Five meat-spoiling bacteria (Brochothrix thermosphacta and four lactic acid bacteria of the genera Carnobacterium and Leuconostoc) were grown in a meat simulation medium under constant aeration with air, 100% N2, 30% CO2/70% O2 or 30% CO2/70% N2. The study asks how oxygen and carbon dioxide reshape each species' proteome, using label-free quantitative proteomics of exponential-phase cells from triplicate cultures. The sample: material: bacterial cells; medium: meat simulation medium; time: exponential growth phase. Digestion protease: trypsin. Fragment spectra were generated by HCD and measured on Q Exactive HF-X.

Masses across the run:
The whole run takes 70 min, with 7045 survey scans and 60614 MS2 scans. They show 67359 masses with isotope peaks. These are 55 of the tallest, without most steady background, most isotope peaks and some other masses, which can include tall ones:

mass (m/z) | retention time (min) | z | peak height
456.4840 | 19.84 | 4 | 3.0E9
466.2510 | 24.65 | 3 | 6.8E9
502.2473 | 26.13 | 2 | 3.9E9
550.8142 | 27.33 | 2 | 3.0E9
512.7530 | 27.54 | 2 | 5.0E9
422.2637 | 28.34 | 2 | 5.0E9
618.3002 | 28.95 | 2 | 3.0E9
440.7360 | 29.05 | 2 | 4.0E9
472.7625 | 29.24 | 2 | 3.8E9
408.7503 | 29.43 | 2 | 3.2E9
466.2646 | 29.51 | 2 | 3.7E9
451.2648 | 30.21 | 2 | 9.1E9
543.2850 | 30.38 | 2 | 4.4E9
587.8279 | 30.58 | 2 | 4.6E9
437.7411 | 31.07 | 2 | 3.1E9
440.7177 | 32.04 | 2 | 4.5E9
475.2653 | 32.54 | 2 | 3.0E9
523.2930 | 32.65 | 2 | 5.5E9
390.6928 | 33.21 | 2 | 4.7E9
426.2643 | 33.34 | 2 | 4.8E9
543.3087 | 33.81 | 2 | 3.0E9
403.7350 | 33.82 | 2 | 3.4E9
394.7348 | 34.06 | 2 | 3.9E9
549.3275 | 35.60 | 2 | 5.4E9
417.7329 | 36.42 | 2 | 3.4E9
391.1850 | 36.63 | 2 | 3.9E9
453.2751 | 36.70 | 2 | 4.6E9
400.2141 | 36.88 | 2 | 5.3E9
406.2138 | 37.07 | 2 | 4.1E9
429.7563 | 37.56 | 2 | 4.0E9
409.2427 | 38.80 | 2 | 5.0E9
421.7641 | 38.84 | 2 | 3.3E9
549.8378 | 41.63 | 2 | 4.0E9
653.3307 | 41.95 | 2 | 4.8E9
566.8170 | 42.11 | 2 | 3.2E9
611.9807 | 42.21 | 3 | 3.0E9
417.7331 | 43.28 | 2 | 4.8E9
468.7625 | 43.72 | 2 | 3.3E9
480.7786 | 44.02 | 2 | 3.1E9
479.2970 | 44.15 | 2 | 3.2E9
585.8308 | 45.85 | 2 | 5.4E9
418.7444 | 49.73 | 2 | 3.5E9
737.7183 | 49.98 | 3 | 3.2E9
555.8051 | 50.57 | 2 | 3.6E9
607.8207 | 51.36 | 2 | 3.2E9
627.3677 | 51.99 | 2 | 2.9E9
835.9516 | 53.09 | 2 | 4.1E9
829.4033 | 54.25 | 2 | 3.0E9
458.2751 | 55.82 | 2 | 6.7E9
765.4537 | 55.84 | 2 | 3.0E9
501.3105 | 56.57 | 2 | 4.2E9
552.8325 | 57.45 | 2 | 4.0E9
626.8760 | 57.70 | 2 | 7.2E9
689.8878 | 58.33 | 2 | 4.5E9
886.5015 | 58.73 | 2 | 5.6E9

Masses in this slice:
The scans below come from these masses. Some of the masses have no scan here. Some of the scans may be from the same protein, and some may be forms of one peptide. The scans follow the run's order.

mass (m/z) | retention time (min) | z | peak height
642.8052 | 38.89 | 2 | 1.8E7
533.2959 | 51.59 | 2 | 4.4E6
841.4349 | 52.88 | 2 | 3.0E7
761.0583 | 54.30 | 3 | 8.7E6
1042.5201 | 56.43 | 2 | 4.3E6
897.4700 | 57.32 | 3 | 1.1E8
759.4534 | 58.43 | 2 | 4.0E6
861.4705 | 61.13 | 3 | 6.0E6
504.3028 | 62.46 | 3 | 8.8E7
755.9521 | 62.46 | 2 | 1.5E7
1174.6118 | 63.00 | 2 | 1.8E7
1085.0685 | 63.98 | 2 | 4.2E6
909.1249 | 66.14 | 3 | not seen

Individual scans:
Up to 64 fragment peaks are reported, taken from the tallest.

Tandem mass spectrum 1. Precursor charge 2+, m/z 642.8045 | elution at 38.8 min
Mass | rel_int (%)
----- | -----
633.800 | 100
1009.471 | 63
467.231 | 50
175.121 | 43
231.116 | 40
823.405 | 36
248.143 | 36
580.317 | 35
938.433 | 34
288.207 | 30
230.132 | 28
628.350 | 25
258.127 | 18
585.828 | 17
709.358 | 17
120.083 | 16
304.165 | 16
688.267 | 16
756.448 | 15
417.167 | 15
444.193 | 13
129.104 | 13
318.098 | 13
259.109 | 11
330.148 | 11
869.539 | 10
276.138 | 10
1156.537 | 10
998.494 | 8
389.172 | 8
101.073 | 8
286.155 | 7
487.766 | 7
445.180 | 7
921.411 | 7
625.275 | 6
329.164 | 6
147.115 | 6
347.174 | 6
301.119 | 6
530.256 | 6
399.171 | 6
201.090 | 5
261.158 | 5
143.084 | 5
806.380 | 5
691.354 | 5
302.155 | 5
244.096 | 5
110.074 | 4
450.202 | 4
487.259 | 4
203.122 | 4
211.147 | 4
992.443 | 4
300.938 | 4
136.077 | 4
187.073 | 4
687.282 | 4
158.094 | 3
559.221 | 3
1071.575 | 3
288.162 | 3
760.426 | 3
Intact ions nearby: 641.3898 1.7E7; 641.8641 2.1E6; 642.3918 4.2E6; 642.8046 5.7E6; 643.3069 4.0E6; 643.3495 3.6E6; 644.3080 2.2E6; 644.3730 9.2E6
Peaks accounted for: y1 +R at 175.121; y2 +E at 304.165; y3 +Y at 467.231; y4 +I at 580.317; y5 +E at 709.358; y6 +N at 823.405; y7 +D at 938.433; y8 +A at 1009.471; y9 +F at 1156.537; b2 +QF at 276.138; b3 +A at 347.174; y1-NH3 at 158.094; y2-H2O at 286.155; y3-NH3 at 450.202; y5-H2O at 691.354; y6-NH3 at 806.380; y7-NH3 at 921.411; y8-NH3 at 992.443; b2-H2O at 258.127; b2-NH3 at 259.109; b3-H2O at 329.164; b3-NH3 at 330.148; b4-H2O at 444.193; b4-NH3 at 445.180; b5-NH3 at 559.221; b6-H2O at 687.282; b6-NH3 at 688.267; a1 at 101.073; a2 at 248.143; precursor-H2O^2 at 633.800; int. AD at 187.073; int. NE at 244.096; int. ADN at 301.119; imm F at 120.083; imm Y at 136.077
Candidate: QFADNEIYER
Reliability: 0.99
Protein: Ribose-phosphate pyrophosphokinase (C122C_1796, A0A9Q3XTV1)

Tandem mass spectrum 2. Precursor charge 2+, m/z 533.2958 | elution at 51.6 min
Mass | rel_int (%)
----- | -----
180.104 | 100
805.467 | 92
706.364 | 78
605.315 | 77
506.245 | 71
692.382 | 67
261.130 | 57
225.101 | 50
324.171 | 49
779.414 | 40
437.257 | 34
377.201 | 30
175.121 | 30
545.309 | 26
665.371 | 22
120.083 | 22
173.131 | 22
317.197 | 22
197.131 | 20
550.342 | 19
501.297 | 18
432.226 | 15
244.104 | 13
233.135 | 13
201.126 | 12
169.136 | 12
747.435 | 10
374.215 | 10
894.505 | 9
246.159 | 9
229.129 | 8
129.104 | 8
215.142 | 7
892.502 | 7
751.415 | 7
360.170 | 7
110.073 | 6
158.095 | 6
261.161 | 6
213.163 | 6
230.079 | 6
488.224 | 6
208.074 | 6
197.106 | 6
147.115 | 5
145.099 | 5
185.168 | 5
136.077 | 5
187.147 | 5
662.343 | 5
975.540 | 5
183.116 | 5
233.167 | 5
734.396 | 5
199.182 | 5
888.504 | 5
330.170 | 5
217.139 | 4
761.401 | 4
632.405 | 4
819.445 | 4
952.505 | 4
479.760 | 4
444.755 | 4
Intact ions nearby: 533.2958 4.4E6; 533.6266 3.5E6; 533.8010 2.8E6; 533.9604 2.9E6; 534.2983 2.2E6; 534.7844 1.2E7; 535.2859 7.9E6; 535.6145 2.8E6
Peaks accounted for: y1 +R at 175.121; y2 +A at 246.159; y3 +A at 317.197; y4 +D at 432.226; y5 +I at 545.309; y6 +F at 692.382; y7 +I at 805.467; y8 +M[+15.9949] at 952.505; b2 +LM[+15.9949] at 261.130; b3 +I at 374.215; y1-NH3 at 158.095; y8-CH4SO at 888.504; b2-CH4SO at 197.131; a2 at 233.135; precursor-CH4SO^2 at 501.297; imm F at 120.083
Candidate: LM[+15.9949]IFIDAAR
Reliability: 0.90
Protein: Ribose-phosphate pyrophosphokinase (C122C_1796, A0A9Q3XTV1)
Looks chimeric with: SHVLLDNLTVEMAR, charge 3, m/z 533.29; its peaks: b2 at 225.101; b3 at 324.171; y3 at 377.201; b4 at 437.257; y4 at 506.245; b5 at 550.342; y5 at 605.315; b6 at 665.371; y6 at 706.364; b7 at 779.414; y7 at 819.445; b8 at 892.502

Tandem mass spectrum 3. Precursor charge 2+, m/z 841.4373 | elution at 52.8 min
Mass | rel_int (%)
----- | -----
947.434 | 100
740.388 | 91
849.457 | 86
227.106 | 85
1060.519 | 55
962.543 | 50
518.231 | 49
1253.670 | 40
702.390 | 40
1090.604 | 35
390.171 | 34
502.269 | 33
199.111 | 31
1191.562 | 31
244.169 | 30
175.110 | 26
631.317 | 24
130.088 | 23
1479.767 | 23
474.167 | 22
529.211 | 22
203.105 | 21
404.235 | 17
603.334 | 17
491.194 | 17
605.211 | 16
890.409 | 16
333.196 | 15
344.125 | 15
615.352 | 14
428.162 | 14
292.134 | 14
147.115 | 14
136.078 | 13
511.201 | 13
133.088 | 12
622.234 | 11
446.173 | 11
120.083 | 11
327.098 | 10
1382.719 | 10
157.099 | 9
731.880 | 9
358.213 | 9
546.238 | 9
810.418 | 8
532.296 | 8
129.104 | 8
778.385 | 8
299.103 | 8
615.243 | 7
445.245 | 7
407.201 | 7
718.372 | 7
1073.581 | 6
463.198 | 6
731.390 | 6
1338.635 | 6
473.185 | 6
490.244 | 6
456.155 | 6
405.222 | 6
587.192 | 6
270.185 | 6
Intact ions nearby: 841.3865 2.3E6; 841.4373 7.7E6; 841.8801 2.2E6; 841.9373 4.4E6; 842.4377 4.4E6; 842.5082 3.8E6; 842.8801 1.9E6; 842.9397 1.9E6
Peaks accounted for: y1 +K at 147.115; y2 +P at 244.169; y3 +N at 358.213; y4 +S at 445.245; y5 +G at 502.269; y6 +L at 615.352; y7 +S at 702.390; y8 +F at 849.457; y9 +I at 962.543; y10 +Q at 1090.604; y11 +Y at 1253.670; y12 +E at 1382.719; y13 +P at 1479.767; y13^2 at 740.388; b2 +TT at 203.105; y1-H2O at 129.104; y1-NH3 at 130.088; y10-NH3 at 1073.581; y13-NH3^2 at 731.880; a2 at 175.110; int. TP at 199.111; int. PE at 227.106; int. YQ at 292.134; int. PEY at 390.171; int. YQI at 405.222; int. PEYQ at 518.231; int. PEYQI at 631.317; int. PEYQIF at 778.385; imm F at 120.083; imm Y at 136.078
Candidate: TTPEYQIFSLGSNPK
Reliability: 0.99
Protein: Ribose-phosphate pyrophosphokinase (C122C_1796, A0A9Q3XTV1)

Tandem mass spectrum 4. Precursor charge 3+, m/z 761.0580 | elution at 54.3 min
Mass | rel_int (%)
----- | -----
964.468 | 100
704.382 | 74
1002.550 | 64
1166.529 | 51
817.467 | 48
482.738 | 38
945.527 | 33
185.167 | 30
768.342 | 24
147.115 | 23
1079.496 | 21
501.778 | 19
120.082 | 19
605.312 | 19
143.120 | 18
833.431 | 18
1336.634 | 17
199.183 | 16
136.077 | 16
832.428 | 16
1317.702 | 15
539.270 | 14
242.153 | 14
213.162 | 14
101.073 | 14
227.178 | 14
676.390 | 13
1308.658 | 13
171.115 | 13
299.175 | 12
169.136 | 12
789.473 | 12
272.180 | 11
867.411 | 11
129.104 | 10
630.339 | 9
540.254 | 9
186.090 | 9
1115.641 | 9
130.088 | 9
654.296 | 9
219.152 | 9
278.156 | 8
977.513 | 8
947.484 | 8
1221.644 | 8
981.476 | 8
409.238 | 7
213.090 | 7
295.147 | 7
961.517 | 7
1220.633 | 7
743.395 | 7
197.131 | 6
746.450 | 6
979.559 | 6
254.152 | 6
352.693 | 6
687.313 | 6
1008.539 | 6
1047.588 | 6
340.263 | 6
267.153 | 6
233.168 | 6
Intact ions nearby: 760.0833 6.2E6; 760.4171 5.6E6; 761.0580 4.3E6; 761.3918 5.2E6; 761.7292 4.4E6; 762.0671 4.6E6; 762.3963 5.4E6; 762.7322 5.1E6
Peaks accounted for: y1 +K at 147.115; y2 +M at 278.156; y4 +NF at 539.270; y5 +D at 654.296; y6 +N at 768.342; y7 +V at 867.411; y8 +P at 964.468; y8^2 at 482.738; y9 +D at 1079.496; y9^2 at 540.254; y10 +S at 1166.529; y12 +GI at 1336.634; b5 at 605.312; b6 +V at 704.382; b6^2 at 352.693; b7 +I at 817.467; b7^2 at 409.238; b8 +Q at 945.527; b9 +G at 1002.550; b9^2 at 501.778; b10 +I at 1115.641; b12 +SD at 1317.702; y1-H2O at 129.104; y1-NH3 at 130.088; a6 at 676.390; a7 at 789.473; int. GI-CO at 143.120; int. PV-CO at 169.136; int. GI at 171.115; int. VI-CO at 185.167; int. QG at 186.090; int. PV at 197.131; int. DP at 213.090; int. VI at 213.162; int. IQ at 242.153; int. IQG at 299.175; int. PVNDNF at 687.313; imm Q at 101.073; imm F at 120.082; imm Y at 136.077
Candidate: GRDLYVIQGISDPVNDNFMK
Reliability: 0.99
Protein: Ribose-phosphate pyrophosphokinase (C122C_1796, A0A9Q3XTV1)

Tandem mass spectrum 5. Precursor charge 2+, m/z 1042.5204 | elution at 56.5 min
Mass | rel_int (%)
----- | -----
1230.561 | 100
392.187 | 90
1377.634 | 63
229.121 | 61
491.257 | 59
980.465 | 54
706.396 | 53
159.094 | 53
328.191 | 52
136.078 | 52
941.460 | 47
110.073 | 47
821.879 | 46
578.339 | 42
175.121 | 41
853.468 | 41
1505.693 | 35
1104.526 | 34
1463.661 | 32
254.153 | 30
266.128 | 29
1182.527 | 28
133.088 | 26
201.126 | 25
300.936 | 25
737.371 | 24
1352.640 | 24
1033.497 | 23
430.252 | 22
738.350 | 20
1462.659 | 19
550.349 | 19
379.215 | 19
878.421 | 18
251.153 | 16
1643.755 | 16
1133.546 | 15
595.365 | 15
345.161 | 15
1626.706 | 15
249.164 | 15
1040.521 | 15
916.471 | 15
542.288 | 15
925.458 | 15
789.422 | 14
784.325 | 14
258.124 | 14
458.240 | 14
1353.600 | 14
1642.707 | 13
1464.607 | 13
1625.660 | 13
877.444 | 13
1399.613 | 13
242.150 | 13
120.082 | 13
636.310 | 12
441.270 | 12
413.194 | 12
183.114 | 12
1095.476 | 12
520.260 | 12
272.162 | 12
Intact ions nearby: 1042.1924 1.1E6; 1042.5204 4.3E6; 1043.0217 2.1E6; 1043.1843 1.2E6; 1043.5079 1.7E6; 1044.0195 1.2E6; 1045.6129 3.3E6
Peaks accounted for: y8 at 980.465; y10 +SD at 1182.527; y12 +GI at 1352.640; b2 +DL at 229.121; b3 +Y at 392.187; b4 +V at 491.257; b7 +IQG at 789.422; y13-NH3 at 1463.661; a2 at 201.126; imm F at 120.082; imm Y at 136.078
Candidate: DLYVIQGISDPVNDNFM[+15.9949]K
Reliability: 0.98
Protein: Ribose-phosphate pyrophosphokinase (C122C_1796, A0A9Q3XTV1)
Looks chimeric with: DLVLHQFPTYMSAEFER, charge 2, m/z 1042.00; its peaks: y1 at 175.121; b3 at 328.191; b5 at 578.339; b6 at 706.396; y6 at 738.350; b7 at 853.468; y10 at 1230.561; y11 at 1377.634; y12 at 1505.693

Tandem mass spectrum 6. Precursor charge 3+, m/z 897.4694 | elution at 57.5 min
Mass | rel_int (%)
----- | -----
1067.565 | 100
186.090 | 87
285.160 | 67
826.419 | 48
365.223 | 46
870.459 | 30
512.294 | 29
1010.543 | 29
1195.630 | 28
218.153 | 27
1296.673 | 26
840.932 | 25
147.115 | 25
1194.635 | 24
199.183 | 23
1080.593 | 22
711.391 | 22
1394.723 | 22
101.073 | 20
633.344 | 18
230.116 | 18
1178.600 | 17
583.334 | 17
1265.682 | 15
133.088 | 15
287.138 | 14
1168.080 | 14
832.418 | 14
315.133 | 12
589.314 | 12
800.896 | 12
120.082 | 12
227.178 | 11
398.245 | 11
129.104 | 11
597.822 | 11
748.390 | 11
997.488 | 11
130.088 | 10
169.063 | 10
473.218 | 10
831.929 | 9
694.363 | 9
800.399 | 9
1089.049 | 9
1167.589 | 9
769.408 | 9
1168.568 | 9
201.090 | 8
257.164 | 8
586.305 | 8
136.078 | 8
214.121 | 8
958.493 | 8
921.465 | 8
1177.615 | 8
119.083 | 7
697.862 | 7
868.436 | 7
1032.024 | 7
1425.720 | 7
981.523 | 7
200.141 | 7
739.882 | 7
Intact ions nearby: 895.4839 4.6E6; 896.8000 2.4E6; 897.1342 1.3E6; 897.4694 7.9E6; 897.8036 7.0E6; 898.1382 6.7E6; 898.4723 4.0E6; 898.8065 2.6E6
Peaks accounted for: y1 +K at 147.115; y2 +A at 218.153; y3 +F at 365.223; y4 +F at 512.294; y5 +A at 583.334; y6 +Q at 711.391; y7 +D at 826.419; y9 +LA at 1010.543; y10 +G at 1067.565; y11 +Q at 1195.630; y12 +T at 1296.673; y13 +E at 1425.720; b2 +AN at 186.090; b3 +V at 285.160; b4 +I at 398.245; b7 +SFH at 769.408; b8 +T at 870.459; b10 +PL at 1080.593; b11 +N at 1194.635; b11^2 at 597.822; b12 +A at 1265.682; b12^2 at 633.344; b13 +E at 1394.723; b13^2 at 697.862; b14^2 +T at 748.390; b16^2 +QG at 840.932; y1-H2O at 129.104; y1-NH3 at 130.088; y2-H2O at 200.141; y6-NH3 at 694.363; y11-NH3 at 1178.600; b2-NH3 at 169.063; b11-NH3 at 1177.615; b11-NH3^2 at 589.314; b14-NH3^2 at 739.882; b16-H2O^2 at 831.929; b16-NH3^2 at 832.418; a3 at 257.164; int. AE at 201.090; int. NV at 214.121; int. TQ at 230.116; int. TQG at 287.138; int. NAE at 315.133; int. SFHT at 473.218; imm Q at 101.073; imm F at 120.082
Candidate: ANVISFHTPLNAETQGLADQAFFAK
Reliability: 0.99
Protein: D-lactate dehydrogenase (C122C_0048, A0ABP2B8N0)

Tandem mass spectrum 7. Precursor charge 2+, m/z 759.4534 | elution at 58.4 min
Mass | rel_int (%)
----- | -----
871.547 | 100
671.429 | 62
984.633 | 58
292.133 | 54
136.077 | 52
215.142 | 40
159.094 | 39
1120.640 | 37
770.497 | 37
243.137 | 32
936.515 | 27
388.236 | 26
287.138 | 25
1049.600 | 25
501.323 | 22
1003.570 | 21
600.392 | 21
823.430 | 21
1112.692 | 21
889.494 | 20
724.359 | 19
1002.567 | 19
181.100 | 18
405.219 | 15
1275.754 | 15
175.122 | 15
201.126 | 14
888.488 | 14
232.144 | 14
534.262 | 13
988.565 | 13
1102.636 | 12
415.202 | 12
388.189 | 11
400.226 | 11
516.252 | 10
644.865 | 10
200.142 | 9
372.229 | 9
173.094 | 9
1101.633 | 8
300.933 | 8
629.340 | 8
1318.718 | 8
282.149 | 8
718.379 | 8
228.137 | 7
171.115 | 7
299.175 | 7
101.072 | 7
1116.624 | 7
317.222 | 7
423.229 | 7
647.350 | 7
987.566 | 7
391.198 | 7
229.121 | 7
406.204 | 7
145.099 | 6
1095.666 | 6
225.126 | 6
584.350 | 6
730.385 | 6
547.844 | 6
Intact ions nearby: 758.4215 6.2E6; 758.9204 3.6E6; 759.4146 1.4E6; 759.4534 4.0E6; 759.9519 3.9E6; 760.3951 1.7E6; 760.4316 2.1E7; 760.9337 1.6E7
Peaks accounted for: y1 +R at 175.122; y2 +G at 232.144; y4 +GV at 388.236; y5 +I at 501.323; y6 +V at 600.392; y7 +A at 671.429; y8 +V at 770.497; y9 +T at 871.547; y10 +L at 984.633; y11 +Q at 1112.692; y12 +Y at 1275.754; b2 +EI at 243.137; b3 +Y at 406.204; b4 +Q at 534.262; b5 +L at 647.350; y11-NH3 at 1095.666; y11-H2O^2 at 547.844; b2-H2O at 225.126; b3-H2O at 388.189; b4-H2O at 516.252; b5-H2O at 629.340; b6-H2O at 730.385; a2 at 215.142; int. VA at 171.115; int. TV at 201.126; int. YQ at 292.133; int. IYQ at 405.219; imm Q at 101.072; imm Y at 136.077
Candidate: EIYQLTVAVIGVGR
Reliability: 0.90
Protein: D-lactate dehydrogenase (C122C_0048, A0ABP2B8N0)
Looks chimeric with: TANIALLVYEDGIK, charge 2, m/z 760.43; its peaks: b2 at 173.094; b3 at 287.138; y3 at 317.222; b4 at 400.226; b6 at 584.350; y6 at 724.359; y7 at 823.430; y8 at 936.515; y9 at 1049.600; y10 at 1120.640

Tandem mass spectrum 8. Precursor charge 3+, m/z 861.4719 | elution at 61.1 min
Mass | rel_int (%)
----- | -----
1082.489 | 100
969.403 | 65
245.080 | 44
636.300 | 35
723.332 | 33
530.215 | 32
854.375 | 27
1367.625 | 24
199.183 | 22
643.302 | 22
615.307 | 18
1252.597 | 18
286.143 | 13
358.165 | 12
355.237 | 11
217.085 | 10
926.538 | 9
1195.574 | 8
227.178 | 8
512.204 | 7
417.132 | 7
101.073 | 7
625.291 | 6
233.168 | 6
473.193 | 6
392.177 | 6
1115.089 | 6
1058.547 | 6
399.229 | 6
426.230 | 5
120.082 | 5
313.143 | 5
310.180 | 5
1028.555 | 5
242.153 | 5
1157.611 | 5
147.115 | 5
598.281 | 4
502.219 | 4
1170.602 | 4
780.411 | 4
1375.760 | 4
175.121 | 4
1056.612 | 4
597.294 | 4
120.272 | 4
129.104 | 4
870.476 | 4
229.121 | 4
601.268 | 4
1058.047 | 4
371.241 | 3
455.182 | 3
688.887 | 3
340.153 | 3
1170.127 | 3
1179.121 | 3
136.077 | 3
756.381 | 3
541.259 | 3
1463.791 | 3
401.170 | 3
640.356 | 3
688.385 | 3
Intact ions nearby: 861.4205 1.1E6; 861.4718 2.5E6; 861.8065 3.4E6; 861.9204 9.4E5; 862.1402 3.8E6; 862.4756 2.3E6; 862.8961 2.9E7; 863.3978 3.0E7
Peaks accounted for: y1 +K at 147.115; y9 at 1028.555; y12 +PHI at 1375.760; y12^2 at 688.385; y18^2 at 1058.047; b2 +LI at 227.178; b3 +Q at 355.237; y1-H2O at 129.104; a2 at 199.183; imm Q at 101.073; imm F at 120.082; imm Y at 136.077; y12^2 M+1 at 688.887; y18^2 M+1 at 1058.547
Candidate: LIQLDNFYLSPHIAFYTNTAIK
Reliability: 0.90
Protein: D-lactate dehydrogenase (C122C_0048, A0ABP2B8N0)

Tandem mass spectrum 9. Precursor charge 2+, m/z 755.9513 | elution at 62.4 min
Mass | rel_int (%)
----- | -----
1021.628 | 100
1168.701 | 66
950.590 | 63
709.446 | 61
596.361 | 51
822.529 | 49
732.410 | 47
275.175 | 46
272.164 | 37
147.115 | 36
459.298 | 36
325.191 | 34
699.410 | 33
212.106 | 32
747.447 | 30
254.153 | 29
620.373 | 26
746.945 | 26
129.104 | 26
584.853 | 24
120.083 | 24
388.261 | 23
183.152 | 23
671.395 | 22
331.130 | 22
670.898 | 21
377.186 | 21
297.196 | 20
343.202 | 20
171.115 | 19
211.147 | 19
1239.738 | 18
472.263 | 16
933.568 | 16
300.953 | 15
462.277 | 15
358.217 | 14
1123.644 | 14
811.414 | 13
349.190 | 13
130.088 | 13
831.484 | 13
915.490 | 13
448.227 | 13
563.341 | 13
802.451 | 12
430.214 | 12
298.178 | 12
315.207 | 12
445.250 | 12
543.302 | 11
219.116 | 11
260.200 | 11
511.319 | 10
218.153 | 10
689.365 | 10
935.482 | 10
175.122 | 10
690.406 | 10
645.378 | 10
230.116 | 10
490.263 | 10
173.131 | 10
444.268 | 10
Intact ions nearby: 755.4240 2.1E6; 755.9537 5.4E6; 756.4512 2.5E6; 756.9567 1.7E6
Peaks accounted for: y1 +K at 147.115; y2 +A at 218.153; y3 +G at 275.175; y4 +L at 388.261; y5 +A at 459.298; y6 +H at 596.361; y7 +L at 709.446; y8 +I at 822.529; y9 +Q at 950.590; y10 +A at 1021.628; y10^2 at 511.319; y11 +F at 1168.701; y11^2 at 584.853; y12 +A at 1239.738; y12^2 at 620.373; y13^2 +T at 670.898; y14^2 +G at 699.410; b2 +IG at 171.115; b3 +T at 272.164; b4 +A at 343.202; b7 +FAQ at 689.365; b8 +I at 802.451; b11 +LHA at 1123.644; y1-H2O at 129.104; y1-NH3 at 130.088; y9-NH3 at 933.568; y14-H2O^2 at 690.406; b3-H2O at 254.153; b4-H2O at 325.191; b5-H2O at 472.263; b6-H2O at 543.302; a4 at 315.207; precursor-H2O^2 at 746.945; int. GTA-H2O at 212.106; int. AF at 219.116; int. GTA at 230.116; int. GTAF at 377.186; imm F at 120.083; y13^2 M+1 at 671.395; precursor-H2O^2 M+1 at 747.447
Candidate: IGTAFAQILHALGAK
Reliability: 0.99
Protein: D-lactate dehydrogenase (C122C_0048, A0ABP2B8N0)

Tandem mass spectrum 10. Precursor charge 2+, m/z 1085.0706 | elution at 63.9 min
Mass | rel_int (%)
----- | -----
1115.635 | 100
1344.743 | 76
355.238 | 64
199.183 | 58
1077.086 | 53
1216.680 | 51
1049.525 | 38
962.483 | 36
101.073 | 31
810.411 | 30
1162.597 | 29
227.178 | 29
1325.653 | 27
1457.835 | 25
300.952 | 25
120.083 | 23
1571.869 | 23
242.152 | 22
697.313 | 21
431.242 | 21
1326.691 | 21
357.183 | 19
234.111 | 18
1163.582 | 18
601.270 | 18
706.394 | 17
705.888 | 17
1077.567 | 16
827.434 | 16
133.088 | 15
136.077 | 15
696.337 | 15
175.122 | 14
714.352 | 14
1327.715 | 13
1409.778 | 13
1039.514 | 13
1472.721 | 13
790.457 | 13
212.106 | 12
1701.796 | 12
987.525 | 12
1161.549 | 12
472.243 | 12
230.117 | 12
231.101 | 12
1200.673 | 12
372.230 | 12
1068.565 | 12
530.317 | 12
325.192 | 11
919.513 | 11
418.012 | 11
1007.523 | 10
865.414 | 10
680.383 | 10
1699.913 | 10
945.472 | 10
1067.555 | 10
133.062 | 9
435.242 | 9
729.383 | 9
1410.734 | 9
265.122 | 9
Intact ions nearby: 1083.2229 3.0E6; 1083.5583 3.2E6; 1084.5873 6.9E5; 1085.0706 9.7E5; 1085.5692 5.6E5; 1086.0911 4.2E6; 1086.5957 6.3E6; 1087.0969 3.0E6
Relative to scan 8, the neutral mass is about 413.27 Da lighter. Recurring here: scan 8's b2 and b3. Shifted by that mass: scan 8's y12 to 962.483 (y8 here).
Peaks accounted for: y1 +N at 133.062; y2 +T at 234.111; y7 at 865.414; y8 +P at 962.483; y9 +S at 1049.525; y10 +L at 1162.597; y11 +Y at 1325.653; y12 +F at 1472.721; y14 +DN at 1701.796; b2 +LI at 227.178; b3 +Q at 355.238; b8 at 1007.523; y8-NH3 at 945.472; b7-NH3 at 827.434; a2 at 199.183; int. QLD at 357.183; int. LSPH at 435.242; int. PHIAFY at 729.383; imm Q at 101.073; imm F at 120.083; imm Y at 136.077
Candidate: LIQLDNFYLSPHIAFYTN
Reliability: 0.99
Protein: D-lactate dehydrogenase (C122C_0048, A0ABP2B8N0)

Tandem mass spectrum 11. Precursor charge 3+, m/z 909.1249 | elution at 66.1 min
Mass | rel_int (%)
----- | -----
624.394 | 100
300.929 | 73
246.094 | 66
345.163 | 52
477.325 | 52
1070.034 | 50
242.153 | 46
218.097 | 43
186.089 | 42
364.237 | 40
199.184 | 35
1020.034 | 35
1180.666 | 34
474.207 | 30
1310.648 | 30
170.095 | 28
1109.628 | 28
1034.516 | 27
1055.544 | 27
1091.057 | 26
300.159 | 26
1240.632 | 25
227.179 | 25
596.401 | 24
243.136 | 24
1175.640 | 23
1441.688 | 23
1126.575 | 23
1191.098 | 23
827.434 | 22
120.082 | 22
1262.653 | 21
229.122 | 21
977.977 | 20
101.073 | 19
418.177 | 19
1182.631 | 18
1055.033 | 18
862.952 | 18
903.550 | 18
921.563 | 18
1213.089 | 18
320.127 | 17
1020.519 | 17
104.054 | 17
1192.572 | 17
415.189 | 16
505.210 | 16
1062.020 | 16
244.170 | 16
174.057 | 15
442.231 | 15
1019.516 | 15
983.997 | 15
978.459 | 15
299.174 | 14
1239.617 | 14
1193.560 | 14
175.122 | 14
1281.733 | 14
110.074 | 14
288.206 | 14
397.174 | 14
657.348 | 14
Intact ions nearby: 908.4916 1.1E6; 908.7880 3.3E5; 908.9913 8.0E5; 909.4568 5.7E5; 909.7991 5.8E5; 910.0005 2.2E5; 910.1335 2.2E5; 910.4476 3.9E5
Peaks accounted for: y1 +R at 175.122; y2 +L at 288.206; y11 at 1239.617; y12 +A at 1310.648; y13 +M at 1441.688; y15^2 +VI at 827.434; y16^2 +A at 862.952; y18^2 +DD at 977.977; y19^2 +L at 1034.516; y20^2 +A at 1070.034; y21^2 +I at 1126.575; y22^2 +E at 1191.098; y23^2 +V at 1240.632; b2 +NM at 246.094; b3 +V at 345.163; b4 +E at 474.207; a2 at 218.097; int. ALD at 300.159; int. ALDD at 415.189; imm M at 104.054; imm H at 110.074
Candidate: NMVEIALDDAVIMANGGHTENEILR
Reliability: 0.99
Protein: D-lactate dehydrogenase (C122C_0048, A0ABP2B8N0)

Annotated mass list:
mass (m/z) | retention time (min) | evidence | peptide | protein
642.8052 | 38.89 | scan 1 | QFADNEIYER | Ribose-phosphate pyrophosphokinase (A0A9Q3XTV1)
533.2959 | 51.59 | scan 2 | LM[+15.9949]IFIDAAR | Ribose-phosphate pyrophosphokinase (A0A9Q3XTV1)
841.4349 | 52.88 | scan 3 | TTPEYQIFSLGSNPK | Ribose-phosphate pyrophosphokinase (A0A9Q3XTV1)
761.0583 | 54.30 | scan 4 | GRDLYVIQGISDPVNDNFMK | Ribose-phosphate pyrophosphokinase (A0A9Q3XTV1)
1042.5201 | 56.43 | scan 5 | DLYVIQGISDPVNDNFM[+15.9949]K | Ribose-phosphate pyrophosphokinase (A0A9Q3XTV1)
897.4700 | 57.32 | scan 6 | ANVISFHTPLNAETQGLADQAFFAK | D-lactate dehydrogenase (A0ABP2B8N0)
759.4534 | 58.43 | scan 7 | EIYQLTVAVIGVGR | D-lactate dehydrogenase (A0ABP2B8N0)
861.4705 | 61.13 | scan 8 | LIQLDNFYLSPHIAFYTNTAIK | D-lactate dehydrogenase (A0ABP2B8N0)
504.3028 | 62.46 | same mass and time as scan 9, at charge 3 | IGTAFAQILHALGAK | D-lactate dehydrogenase (A0ABP2B8N0)
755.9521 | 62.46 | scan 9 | IGTAFAQILHALGAK | D-lactate dehydrogenase (A0ABP2B8N0)
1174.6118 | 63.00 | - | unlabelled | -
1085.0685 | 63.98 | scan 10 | LIQLDNFYLSPHIAFYTN | D-lactate dehydrogenase (A0ABP2B8N0)
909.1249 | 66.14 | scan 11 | NMVEIALDDAVIMANGGHTENEILR | D-lactate dehydrogenase (A0ABP2B8N0)

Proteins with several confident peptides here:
- Scans 1, 2, 3, 4 and 5: 5 peptides of Ribose-phosphate pyrophosphokinase (C122C_1796, A0A9Q3XTV1). These scans cover residues 2-16, 36-45 and 52-80 of its 324 residues.
- Scans 6, 7, 8, 9, 10 and 11: 6 peptides of D-lactate dehydrogenase (C122C_0048, A0ABP2B8N0). These scans cover residues 142-170, 198-222 and 283-329 of its 329 residues.